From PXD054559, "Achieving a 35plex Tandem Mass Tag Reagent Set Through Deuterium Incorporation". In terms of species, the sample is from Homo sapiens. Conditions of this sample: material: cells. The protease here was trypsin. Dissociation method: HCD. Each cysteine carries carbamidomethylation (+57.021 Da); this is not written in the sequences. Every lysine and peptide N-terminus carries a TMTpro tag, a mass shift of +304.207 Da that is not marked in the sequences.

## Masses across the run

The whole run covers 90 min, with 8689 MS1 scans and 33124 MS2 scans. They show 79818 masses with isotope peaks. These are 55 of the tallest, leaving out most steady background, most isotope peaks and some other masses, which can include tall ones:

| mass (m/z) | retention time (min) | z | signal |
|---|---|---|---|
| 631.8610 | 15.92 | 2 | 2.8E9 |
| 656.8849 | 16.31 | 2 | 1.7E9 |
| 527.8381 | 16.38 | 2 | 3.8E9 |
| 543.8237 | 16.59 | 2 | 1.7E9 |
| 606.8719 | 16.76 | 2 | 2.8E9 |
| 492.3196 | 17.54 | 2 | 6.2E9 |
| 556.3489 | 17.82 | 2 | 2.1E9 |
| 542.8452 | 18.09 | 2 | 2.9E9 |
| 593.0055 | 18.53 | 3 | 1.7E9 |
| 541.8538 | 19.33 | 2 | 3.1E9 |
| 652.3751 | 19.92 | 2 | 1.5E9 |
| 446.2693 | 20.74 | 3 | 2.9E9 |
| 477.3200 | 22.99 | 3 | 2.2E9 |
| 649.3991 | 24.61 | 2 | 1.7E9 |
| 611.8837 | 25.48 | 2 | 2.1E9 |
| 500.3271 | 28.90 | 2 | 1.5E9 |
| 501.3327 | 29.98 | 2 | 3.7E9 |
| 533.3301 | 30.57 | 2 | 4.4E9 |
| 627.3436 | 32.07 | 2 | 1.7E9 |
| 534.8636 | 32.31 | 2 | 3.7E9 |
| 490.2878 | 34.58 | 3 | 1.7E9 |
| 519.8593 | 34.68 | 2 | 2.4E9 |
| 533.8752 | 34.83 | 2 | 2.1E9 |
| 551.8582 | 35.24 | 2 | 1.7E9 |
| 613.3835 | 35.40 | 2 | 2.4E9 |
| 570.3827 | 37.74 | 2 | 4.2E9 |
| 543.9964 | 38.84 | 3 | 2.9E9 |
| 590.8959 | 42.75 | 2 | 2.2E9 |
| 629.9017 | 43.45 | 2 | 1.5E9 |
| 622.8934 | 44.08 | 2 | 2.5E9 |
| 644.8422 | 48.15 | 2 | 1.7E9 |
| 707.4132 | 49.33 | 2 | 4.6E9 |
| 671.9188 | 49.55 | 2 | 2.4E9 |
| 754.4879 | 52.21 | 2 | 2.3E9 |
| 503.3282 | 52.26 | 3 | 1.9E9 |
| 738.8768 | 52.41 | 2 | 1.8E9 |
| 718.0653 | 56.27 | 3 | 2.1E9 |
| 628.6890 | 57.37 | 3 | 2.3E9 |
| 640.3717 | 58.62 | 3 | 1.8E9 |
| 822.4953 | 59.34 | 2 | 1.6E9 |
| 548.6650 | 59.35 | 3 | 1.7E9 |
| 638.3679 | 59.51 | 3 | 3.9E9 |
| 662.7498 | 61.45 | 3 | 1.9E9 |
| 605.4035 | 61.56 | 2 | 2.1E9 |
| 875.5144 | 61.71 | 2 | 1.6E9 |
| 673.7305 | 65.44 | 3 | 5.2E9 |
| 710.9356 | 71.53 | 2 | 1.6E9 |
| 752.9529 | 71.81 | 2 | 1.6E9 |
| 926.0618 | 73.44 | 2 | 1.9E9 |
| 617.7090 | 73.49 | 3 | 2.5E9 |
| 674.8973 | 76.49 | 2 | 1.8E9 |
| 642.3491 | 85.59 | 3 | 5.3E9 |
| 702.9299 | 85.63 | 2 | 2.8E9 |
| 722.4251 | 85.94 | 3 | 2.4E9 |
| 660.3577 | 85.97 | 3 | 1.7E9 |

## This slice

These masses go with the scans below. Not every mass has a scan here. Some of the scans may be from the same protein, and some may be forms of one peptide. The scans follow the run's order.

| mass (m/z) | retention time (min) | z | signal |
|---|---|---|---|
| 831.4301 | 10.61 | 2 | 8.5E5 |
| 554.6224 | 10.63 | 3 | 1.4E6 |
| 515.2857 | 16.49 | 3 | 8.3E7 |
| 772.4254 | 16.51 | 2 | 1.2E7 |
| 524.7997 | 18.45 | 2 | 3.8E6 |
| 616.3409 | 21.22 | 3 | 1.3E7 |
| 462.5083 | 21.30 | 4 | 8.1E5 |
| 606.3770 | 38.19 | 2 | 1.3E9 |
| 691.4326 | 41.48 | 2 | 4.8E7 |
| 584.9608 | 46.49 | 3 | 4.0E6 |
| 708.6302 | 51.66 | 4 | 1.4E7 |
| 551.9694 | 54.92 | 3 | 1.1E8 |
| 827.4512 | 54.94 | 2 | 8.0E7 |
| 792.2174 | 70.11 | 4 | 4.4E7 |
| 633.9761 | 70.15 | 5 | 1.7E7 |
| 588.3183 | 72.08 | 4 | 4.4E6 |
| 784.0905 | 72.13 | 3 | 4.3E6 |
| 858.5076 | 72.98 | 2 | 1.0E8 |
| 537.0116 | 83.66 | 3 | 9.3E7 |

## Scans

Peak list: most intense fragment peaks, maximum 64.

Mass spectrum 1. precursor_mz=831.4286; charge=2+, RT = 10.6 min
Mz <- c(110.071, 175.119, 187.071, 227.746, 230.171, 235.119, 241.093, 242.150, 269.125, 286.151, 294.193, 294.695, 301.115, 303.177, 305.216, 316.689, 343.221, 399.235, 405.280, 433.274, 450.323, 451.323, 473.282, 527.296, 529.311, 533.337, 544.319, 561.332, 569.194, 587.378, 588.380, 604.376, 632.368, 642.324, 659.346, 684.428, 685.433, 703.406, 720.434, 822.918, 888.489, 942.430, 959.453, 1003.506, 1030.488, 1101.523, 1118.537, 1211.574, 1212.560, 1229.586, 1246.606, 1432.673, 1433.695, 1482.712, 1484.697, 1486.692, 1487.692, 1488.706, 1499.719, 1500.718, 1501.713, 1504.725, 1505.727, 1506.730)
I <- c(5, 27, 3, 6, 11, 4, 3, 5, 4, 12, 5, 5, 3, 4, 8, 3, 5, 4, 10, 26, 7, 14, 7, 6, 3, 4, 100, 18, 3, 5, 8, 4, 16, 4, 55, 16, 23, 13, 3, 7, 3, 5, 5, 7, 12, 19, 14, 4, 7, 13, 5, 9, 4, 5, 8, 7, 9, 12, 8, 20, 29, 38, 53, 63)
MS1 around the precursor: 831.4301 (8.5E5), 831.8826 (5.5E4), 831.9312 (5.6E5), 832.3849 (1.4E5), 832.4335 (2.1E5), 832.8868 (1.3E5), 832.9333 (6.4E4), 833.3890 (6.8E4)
Labelled peaks:
175.119,y1 +R
303.177,y2 +Q
473.282,y4 +GL
544.319,y5 +A
659.346,y6 +D
959.453,y9 +QGD
1030.488,y10 +A
1101.523,y11 +A
1229.586,y12 +Q
433.274,b1 +Q
561.332,b2 +Q
632.368,b3 +A
703.406,b4 +A
888.489,b6 +QG
1003.506,b7 +D
1118.537,b8 +D
1246.606,b10 +AG
286.151,y2-NH3
399.235,y3-NH3
527.296,y5-NH3
642.324,y6-NH3
942.430,y9-NH3
1211.574,y12-H2O
1212.560,y12-NH3
405.280,a1
533.337,a2
604.376,a3
822.918,parent-NH3^2
187.071,internal DA
242.150,internal LQ
301.115,internal QGD
305.216,whole tag
Sequence: QQAAQGDDAGLQR
Probability: 99%
Competing matches: none found
Source protein: Utrophin (UTRN, P46939)

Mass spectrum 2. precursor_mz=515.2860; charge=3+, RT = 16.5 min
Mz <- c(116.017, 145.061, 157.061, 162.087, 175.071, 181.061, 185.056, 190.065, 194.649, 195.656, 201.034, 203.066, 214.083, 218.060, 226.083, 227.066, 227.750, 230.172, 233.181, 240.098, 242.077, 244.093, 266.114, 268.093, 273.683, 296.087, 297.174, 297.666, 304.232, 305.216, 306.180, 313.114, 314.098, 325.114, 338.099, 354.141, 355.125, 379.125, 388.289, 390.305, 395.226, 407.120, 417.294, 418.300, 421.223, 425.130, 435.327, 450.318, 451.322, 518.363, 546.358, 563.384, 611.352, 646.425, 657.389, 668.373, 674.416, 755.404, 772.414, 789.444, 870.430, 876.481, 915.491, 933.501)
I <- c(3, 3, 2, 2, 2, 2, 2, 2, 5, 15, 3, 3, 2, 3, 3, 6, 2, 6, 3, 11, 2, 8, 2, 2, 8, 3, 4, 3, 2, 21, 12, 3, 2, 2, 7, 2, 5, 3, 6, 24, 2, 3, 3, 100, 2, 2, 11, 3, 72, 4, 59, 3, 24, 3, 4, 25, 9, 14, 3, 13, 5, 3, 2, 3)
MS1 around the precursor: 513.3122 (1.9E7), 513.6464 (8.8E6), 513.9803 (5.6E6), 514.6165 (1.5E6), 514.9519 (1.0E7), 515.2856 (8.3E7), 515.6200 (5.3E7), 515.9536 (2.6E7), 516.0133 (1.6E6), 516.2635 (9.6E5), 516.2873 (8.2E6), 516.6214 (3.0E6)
Labelled peaks:
451.322,y1 +K
611.352,y2 +C
306.180,y2^2
668.373,y3 +G
755.404,y4 +S
870.430,y5 +D
418.300,b1 +I
546.358,b2 +Q
674.416,b3 +Q
789.444,b4 +D
876.481,b5 +S
933.501,b6 +G
297.666,y2-NH3^2
657.389,b3-NH3
772.414,b4-NH3
915.491,b6-H2O
390.305,a1
518.363,a2
646.425,a3
145.061,internal SG
175.071,internal DS-CO
185.056,internal DS-H2O
190.065,internal GC-CO
203.066,internal DS
218.060,internal GC
244.093,internal QD
305.216,whole tag
Sequence: IQQDSGCK
Probability: 99%
Competing matches: none found
Source protein: Far upstream element-binding protein 2 (KHSRP, Q92945)

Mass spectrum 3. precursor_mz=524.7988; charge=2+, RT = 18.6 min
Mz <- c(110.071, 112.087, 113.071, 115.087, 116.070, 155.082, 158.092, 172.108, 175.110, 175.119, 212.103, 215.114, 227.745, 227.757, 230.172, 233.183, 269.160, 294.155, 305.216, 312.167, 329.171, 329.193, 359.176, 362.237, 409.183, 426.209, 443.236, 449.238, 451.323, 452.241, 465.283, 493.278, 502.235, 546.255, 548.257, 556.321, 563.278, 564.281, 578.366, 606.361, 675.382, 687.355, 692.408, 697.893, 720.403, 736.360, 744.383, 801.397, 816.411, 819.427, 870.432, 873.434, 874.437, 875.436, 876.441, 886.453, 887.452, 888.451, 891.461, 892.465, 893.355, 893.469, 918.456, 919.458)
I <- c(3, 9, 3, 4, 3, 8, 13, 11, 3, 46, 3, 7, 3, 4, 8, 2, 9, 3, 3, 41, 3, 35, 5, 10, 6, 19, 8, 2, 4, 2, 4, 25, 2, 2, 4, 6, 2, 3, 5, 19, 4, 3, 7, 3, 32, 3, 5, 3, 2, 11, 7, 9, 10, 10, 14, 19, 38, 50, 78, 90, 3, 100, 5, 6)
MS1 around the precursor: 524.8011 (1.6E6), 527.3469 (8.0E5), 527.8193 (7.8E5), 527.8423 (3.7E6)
Labelled peaks:
175.119,y1 +R
329.193,y3 +PG
443.236,y4 +N
556.321,y5 +L
687.355,y6 +M
362.237,b1 +G
493.278,b2 +M
606.361,b3 +L
720.403,b4 +N
158.092,y1-NH3
215.114,y2-NH3
312.167,y3-NH3
426.209,y4-NH3
465.283,a2
578.366,a3
692.408,a4
359.176,internal MLN
112.087,imm. R-NH3
305.216,whole tag
Sequence: GMLNPGR
Probability: 98%
Competing matches: none found
Source protein: Transmembrane protein 177 (TMEM177, Q53S58)

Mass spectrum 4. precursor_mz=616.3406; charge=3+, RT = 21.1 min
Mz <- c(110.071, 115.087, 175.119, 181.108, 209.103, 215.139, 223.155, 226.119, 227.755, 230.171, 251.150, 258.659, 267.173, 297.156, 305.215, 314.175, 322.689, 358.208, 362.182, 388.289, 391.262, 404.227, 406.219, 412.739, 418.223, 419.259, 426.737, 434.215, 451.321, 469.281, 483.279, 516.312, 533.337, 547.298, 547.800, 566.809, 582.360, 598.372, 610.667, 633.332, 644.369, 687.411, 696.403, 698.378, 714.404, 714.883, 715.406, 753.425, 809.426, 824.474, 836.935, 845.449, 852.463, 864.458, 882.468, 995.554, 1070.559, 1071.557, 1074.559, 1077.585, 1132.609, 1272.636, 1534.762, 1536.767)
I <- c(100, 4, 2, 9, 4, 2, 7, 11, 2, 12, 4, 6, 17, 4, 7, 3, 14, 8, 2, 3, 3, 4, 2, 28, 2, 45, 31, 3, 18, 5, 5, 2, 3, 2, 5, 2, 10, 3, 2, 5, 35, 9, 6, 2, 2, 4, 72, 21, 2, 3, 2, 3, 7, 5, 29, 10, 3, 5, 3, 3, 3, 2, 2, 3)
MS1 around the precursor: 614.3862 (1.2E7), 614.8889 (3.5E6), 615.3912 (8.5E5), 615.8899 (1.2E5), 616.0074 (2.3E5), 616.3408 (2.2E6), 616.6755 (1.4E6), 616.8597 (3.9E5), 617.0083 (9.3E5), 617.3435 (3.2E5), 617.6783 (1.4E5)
Labelled peaks:
451.321,y1 +K
582.360,y2 +M
696.403,y3 +N
753.425,y4 +G
882.468,y5 +E
995.554,y6 +I
1132.609,y7 +H
566.809,y7^2
714.883,y10^2 +PQA
419.259,b1 +N
516.312,b2 +P
644.369,b3 +Q
715.406,b4 +A
852.463,b5 +H
426.737,b5^2
483.279,b6^2 +I
547.800,b7^2 +E
633.332,b9^2 +GN
864.458,y5-H2O
698.378,b4-NH3
418.223,b5-NH3^2
391.262,a1
687.411,a4
824.474,a5
610.667,parent-NH3^3
181.108,internal AH-CO
209.103,internal AH
223.155,internal HI-CO
226.119,internal PQ
251.150,internal HI
297.156,internal PQA
434.215,internal PQAH
547.298,internal PQAHI
110.071,imm. H
305.215,whole tag
Sequence: NPQAHIEGNMK
Probability: 99%
Competing matches: none found
Source protein: GDP-mannose 4,6 dehydratase (GMDS, O60547)

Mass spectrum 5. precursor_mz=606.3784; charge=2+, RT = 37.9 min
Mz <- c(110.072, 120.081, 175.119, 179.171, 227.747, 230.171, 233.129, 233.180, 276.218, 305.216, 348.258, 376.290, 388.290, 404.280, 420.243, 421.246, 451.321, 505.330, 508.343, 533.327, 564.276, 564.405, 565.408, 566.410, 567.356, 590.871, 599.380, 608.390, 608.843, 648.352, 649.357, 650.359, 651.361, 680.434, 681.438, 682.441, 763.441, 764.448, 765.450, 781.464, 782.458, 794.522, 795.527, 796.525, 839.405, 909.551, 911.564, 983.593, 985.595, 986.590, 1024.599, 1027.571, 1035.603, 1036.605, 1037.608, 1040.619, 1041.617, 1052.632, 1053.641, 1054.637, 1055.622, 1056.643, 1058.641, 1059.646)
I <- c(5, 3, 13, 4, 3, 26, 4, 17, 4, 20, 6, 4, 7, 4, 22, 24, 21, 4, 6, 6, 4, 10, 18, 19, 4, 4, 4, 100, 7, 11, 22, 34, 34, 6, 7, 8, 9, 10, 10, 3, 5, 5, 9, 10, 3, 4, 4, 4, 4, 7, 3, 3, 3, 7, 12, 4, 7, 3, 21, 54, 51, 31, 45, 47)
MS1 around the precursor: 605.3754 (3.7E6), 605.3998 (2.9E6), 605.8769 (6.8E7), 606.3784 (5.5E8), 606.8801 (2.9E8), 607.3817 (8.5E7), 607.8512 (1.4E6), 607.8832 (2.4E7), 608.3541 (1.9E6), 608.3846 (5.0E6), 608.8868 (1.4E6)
Labelled peaks: no ion series assigned
Sequence: no confident match

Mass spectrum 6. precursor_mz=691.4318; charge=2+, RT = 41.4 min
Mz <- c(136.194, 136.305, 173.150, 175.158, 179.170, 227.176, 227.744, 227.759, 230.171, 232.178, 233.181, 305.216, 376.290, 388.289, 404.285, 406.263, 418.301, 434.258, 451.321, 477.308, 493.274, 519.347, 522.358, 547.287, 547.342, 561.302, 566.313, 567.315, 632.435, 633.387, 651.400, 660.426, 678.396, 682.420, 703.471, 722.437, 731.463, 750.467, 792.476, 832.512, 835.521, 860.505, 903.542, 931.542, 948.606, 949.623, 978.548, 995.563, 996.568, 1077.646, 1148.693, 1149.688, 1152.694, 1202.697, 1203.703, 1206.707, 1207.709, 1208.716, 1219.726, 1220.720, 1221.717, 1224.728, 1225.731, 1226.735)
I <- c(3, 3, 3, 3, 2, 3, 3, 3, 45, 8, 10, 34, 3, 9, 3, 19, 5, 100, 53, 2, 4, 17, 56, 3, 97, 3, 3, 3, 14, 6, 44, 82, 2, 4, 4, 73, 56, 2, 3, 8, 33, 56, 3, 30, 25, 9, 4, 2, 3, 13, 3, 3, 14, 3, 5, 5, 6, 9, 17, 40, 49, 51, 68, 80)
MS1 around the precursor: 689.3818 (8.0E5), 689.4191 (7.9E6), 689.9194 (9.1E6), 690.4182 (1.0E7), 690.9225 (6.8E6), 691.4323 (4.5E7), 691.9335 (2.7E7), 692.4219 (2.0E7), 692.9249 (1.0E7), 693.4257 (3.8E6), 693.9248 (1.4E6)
Labelled peaks:
451.321,y1 +K
522.358,y2 +A
651.400,y3 +E
722.437,y4 +A
835.521,y5 +I
948.606,y6 +L
434.258,b1 +E
547.342,b2 +L
660.426,b3 +I
731.463,b4 +A
860.505,b5 +E
931.542,b6 +A
633.387,y3-H2O
406.263,a1
519.347,a2
632.435,a3
703.471,a4
832.512,a5
903.542,a6
682.420,parent-H2O^2
227.176,internal LI
305.216,whole tag
Sequence: ELIAEAK
Probability: 70%
Competing matches: ELLAEAK [25%]
I/L variants: identical fragment masses.
Source protein: Utrophin (UTRN, P46939) (or a close relative)

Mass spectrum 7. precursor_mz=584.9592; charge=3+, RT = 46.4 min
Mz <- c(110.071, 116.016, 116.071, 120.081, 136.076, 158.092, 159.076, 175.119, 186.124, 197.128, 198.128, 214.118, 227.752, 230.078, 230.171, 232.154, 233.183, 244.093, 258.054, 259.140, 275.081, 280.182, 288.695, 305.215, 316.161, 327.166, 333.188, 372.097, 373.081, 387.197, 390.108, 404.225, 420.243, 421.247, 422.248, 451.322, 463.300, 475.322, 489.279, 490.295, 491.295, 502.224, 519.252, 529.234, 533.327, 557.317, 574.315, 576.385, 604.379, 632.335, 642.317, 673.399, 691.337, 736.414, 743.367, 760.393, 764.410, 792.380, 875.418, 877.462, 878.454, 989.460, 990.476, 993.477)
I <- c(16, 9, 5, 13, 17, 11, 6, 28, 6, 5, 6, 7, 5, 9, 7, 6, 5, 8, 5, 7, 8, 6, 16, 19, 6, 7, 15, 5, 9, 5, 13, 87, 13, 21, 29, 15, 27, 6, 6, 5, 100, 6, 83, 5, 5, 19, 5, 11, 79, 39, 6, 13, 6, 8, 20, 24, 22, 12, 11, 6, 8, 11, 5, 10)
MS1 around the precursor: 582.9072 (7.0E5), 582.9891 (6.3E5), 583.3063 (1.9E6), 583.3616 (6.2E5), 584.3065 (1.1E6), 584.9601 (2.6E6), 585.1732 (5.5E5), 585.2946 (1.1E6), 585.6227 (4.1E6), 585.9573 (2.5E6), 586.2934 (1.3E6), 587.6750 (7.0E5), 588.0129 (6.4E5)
Labelled peaks:
175.119,y1 +R
333.188,y3 +GT
404.225,y4 +A
519.252,y5 +D
632.335,y6 +I
760.393,y7 +Q
875.418,y8 +D
989.460,y9 +N
491.295,b1 +W
604.379,b2 +L
764.410,b3 +C
878.454,b4 +N
993.477,b5 +D
158.092,y1-NH3
259.140,y2-NH3
316.161,y3-NH3
387.197,y4-NH3
502.224,y5-NH3
743.367,y7-NH3
463.300,a1
576.385,a2
736.414,a3
159.076,internal GT
230.078,internal ND
244.093,internal DQ
275.081,internal CN
390.108,internal CND
305.215,whole tag
Sequence: WLCNDQIDAGTR
Probability: 99%
Competing matches: none found
Source protein: Protein unc-45 homolog A (UNC45A, Q9H3U1)

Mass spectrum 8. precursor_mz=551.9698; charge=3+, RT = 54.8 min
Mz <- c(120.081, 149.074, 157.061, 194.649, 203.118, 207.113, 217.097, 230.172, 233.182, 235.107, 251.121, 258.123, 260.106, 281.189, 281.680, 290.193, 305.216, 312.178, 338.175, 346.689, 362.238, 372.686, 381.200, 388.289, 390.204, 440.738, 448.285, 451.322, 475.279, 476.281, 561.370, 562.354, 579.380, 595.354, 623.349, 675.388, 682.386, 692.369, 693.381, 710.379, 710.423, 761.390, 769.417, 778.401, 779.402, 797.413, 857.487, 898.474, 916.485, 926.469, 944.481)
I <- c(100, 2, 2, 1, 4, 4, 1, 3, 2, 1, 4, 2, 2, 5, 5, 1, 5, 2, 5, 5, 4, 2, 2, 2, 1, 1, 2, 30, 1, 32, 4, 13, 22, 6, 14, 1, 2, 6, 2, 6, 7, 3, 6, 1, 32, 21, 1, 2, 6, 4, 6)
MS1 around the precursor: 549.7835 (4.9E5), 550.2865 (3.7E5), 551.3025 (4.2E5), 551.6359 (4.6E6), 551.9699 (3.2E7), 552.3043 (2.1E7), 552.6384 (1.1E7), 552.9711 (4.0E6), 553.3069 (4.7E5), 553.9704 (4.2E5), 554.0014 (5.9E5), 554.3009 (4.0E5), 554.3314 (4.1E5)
Labelled peaks:
451.322,y1 +K
579.380,y2 +Q
290.193,y2^2
710.423,y3 +M
857.487,y4 +F
362.238,b1 +G
476.281,b2 +N
623.349,b3 +F
710.379,b4 +S
797.413,b5 +S
944.481,b6 +F
561.370,y2-H2O
562.354,y2-NH3
281.680,y2-NH3^2
692.369,b4-H2O
779.402,b5-H2O
926.469,b6-H2O
448.285,a2
595.354,a3
682.386,a4
769.417,a5
916.485,a6
207.113,internal FS-CO
217.097,internal FS-H2O
235.107,internal FS
260.106,internal MQ
120.081,imm. F
305.216,whole tag
Sequence: GNFSSFMQK
Probability: 99%
Competing matches: none found
Source protein: Glutamine--fructose-6-phosphate aminotransferase [isomerizing] 1 (GFPT1, Q06210)

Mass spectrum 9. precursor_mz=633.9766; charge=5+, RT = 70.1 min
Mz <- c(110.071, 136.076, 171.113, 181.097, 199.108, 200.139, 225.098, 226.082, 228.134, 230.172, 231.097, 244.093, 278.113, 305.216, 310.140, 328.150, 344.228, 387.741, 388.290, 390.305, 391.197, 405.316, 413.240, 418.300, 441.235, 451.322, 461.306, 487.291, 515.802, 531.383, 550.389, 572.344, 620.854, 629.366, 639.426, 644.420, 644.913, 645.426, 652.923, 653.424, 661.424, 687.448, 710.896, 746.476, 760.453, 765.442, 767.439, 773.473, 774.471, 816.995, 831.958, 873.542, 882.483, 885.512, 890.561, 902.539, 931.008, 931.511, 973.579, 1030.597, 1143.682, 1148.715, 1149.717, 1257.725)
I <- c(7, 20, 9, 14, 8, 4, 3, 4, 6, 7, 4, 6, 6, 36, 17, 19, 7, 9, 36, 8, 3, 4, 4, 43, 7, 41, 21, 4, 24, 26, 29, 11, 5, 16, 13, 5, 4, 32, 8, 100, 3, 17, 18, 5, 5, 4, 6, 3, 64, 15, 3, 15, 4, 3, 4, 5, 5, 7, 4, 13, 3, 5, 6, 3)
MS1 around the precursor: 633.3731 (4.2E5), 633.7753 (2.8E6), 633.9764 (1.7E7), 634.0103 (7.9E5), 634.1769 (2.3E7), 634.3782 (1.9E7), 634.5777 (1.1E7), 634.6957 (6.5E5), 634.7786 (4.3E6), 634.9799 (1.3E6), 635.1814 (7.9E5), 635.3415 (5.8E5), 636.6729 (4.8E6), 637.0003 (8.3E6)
Labelled peaks:
451.322,y1 +K
550.389,y2 +V
687.448,y3 +H
344.228,y3^2
387.741,y4^2 +S
902.539,y5 +Q
973.579,y6 +A
487.291,y6^2
1030.597,y7 +G
515.802,y7^2
1143.682,y8 +L
572.344,y8^2
1257.725,y9 +N
629.366,y9^2
710.896,y10^2 +Y
767.439,y11^2 +I
831.958,y12^2 +E
882.483,y13^2 +T
931.008,y14^2 +P
418.300,b1 +I
531.383,b2 +I
645.426,b3 +N
774.471,b4 +E
873.542,b5 +V
653.424,b6^2 +K
816.995,b9^2 +PTE
885.512,y5-NH3
620.854,y9-NH3^2
644.420,b6-H2O^2
644.913,b6-NH3^2
390.305,a1
746.476,a4
171.113,internal LG
181.097,internal PT-H2O
199.108,internal PT
200.139,internal IN-CO
225.098,internal SH
226.082,internal NE-H2O
228.134,internal IN
231.097,internal TE
244.093,internal NE
278.113,internal YN
310.140,internal PTE-H2O
328.150,internal PTE
391.197,internal IYN
441.235,internal PTEI
661.424,internal EVK
760.453,internal KPTE
110.071,imm. H
136.076,imm. Y
305.216,whole tag
931.511,y14^2+i
Sequence: IINEVKPTEIYNLGAQSHVK
Probability: 99%
Competing matches: none found
Source protein: GDP-mannose 4,6 dehydratase (GMDS, O60547)

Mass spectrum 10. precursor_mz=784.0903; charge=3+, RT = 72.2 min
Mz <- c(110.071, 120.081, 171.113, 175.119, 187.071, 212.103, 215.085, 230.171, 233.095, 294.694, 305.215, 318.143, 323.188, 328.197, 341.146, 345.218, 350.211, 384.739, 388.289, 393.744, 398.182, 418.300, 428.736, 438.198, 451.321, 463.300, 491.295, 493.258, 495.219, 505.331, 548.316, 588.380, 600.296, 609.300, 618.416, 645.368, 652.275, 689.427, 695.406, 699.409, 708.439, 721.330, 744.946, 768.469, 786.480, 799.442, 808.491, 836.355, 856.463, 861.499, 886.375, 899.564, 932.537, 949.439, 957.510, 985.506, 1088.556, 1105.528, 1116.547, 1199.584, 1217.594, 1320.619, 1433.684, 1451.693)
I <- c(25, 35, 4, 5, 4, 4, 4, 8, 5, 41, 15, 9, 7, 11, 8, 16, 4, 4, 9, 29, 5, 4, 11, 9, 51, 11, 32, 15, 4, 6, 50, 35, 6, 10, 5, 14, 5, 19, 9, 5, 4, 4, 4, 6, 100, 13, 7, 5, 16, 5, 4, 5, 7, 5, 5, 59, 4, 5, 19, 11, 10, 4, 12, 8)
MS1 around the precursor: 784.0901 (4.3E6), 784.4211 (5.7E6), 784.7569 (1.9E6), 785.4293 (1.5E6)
Labelled peaks:
451.321,y1 +K
588.380,y2 +H
294.694,y2^2
689.427,y3 +T
345.218,y3^2
786.480,y4 +P
393.744,y4^2
899.564,y5 +I
491.295,b1 +W
548.316,b2 +G
645.368,b3 +P
799.442,b5 +PG
856.463,b6 +G
985.506,b7 +E
1116.547,b8 +M
1217.594,b9 +T
1451.693,b11 +FS
768.469,y4-H2O
384.739,y4-H2O^2
1199.584,b9-H2O
1433.684,b11-H2O
463.300,a1
957.510,a7
1088.556,a8
187.071,internal GE
212.103,internal PGG
215.085,internal MT-H2O
233.095,internal MT
341.146,internal PGGE
438.198,internal PPGGE
110.071,imm. H
120.081,imm. F
305.215,whole tag
Sequence: WGPPGGEMTFSIPTHK
Probability: 99%
Competing matches: none found
Source protein: Far upstream element-binding protein 2 (KHSRP, Q92945)

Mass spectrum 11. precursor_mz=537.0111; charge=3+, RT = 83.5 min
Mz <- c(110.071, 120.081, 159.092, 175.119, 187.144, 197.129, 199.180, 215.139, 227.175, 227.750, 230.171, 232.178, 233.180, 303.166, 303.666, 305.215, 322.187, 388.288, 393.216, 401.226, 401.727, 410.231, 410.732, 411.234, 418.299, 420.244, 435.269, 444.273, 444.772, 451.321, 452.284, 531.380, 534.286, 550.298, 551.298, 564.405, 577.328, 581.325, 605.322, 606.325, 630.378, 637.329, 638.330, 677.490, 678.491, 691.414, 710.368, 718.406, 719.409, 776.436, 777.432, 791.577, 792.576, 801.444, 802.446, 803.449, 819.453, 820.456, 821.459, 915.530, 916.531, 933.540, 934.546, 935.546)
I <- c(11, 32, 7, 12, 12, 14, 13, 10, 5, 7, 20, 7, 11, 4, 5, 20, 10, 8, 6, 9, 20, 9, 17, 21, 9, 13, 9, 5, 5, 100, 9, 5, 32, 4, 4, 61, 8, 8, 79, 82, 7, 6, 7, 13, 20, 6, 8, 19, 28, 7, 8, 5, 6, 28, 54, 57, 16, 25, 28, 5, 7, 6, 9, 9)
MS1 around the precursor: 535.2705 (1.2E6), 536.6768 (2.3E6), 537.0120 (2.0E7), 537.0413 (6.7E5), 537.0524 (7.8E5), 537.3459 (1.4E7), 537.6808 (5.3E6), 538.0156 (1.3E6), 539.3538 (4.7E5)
Labelled peaks:
451.321,y1 +K
564.405,y2 +I
677.490,y3 +L
420.244,b1 +D
534.286,b2 +N
605.322,b3 +A
718.406,b4 +L
819.453,b5 +T
801.444,b5-H2O
577.328,a3
305.215,whole tag
Sequence: DNALTLLIK
Probability: 99%
Competing matches: none found
Source protein: Protein unc-45 homolog A (UNC45A, Q9H3U1)

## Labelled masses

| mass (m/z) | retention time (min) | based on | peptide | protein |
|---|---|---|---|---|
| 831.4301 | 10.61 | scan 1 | QQAAQGDDAGLQR | UTRN |
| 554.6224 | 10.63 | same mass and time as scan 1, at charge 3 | QQAAQGDDAGLQR | UTRN |
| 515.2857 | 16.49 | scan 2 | IQQDSGCK | KHSRP |
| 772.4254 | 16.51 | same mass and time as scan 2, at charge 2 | IQQDSGCK | KHSRP |
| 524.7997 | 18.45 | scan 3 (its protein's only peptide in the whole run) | GMLNPGR | TMEM177 (rests on one peptide) |
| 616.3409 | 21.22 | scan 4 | NPQAHIEGNMK | GMDS |
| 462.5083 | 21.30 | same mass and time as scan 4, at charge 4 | NPQAHIEGNMK | GMDS |
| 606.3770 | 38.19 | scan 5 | not assigned | - |
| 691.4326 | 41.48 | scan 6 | ELIAEAK (I or L uncertain) | UTRN (or a close relative) |
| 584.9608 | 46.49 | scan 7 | WLCNDQIDAGTR | UNC45A |
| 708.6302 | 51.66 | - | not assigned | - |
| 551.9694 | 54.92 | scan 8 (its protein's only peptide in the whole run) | GNFSSFMQK | GFPT1 (rests on one peptide) |
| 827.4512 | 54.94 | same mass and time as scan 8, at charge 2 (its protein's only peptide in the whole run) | GNFSSFMQK | GFPT1 (rests on one peptide) |
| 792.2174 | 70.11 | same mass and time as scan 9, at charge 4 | IINEVKPTEIYNLGAQSHVK | GMDS |
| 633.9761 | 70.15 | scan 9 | IINEVKPTEIYNLGAQSHVK | GMDS |
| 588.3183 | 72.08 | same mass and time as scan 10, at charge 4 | WGPPGGEMTFSIPTHK | KHSRP |
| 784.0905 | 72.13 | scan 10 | WGPPGGEMTFSIPTHK | KHSRP |
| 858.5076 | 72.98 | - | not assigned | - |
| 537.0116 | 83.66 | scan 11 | DNALTLLIK | UNC45A |

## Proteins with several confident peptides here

- Scans 1 and 6: 2 peptides of Utrophin (UTRN, P46939). These scans cover residues 1042-1054 and 3313-3319 of its 3433 residues. 1 of the peptides could also come from a close relative.
- Scans 2 and 10: 2 peptides of Far upstream element-binding protein 2 (KHSRP, Q92945). These scans cover residues 170-177 and 420-435 of its 711 residues.
- Scans 4 and 9: 2 peptides of GDP-mannose 4,6 dehydratase (GMDS, O60547). These scans cover residues 71-81 and 96-115 of its 372 residues.
- Scans 7 and 11: 2 peptides of Protein unc-45 homolog A (UNC45A, Q9H3U1). These scans cover residues 313-321 and 533-544 of its 944 residues.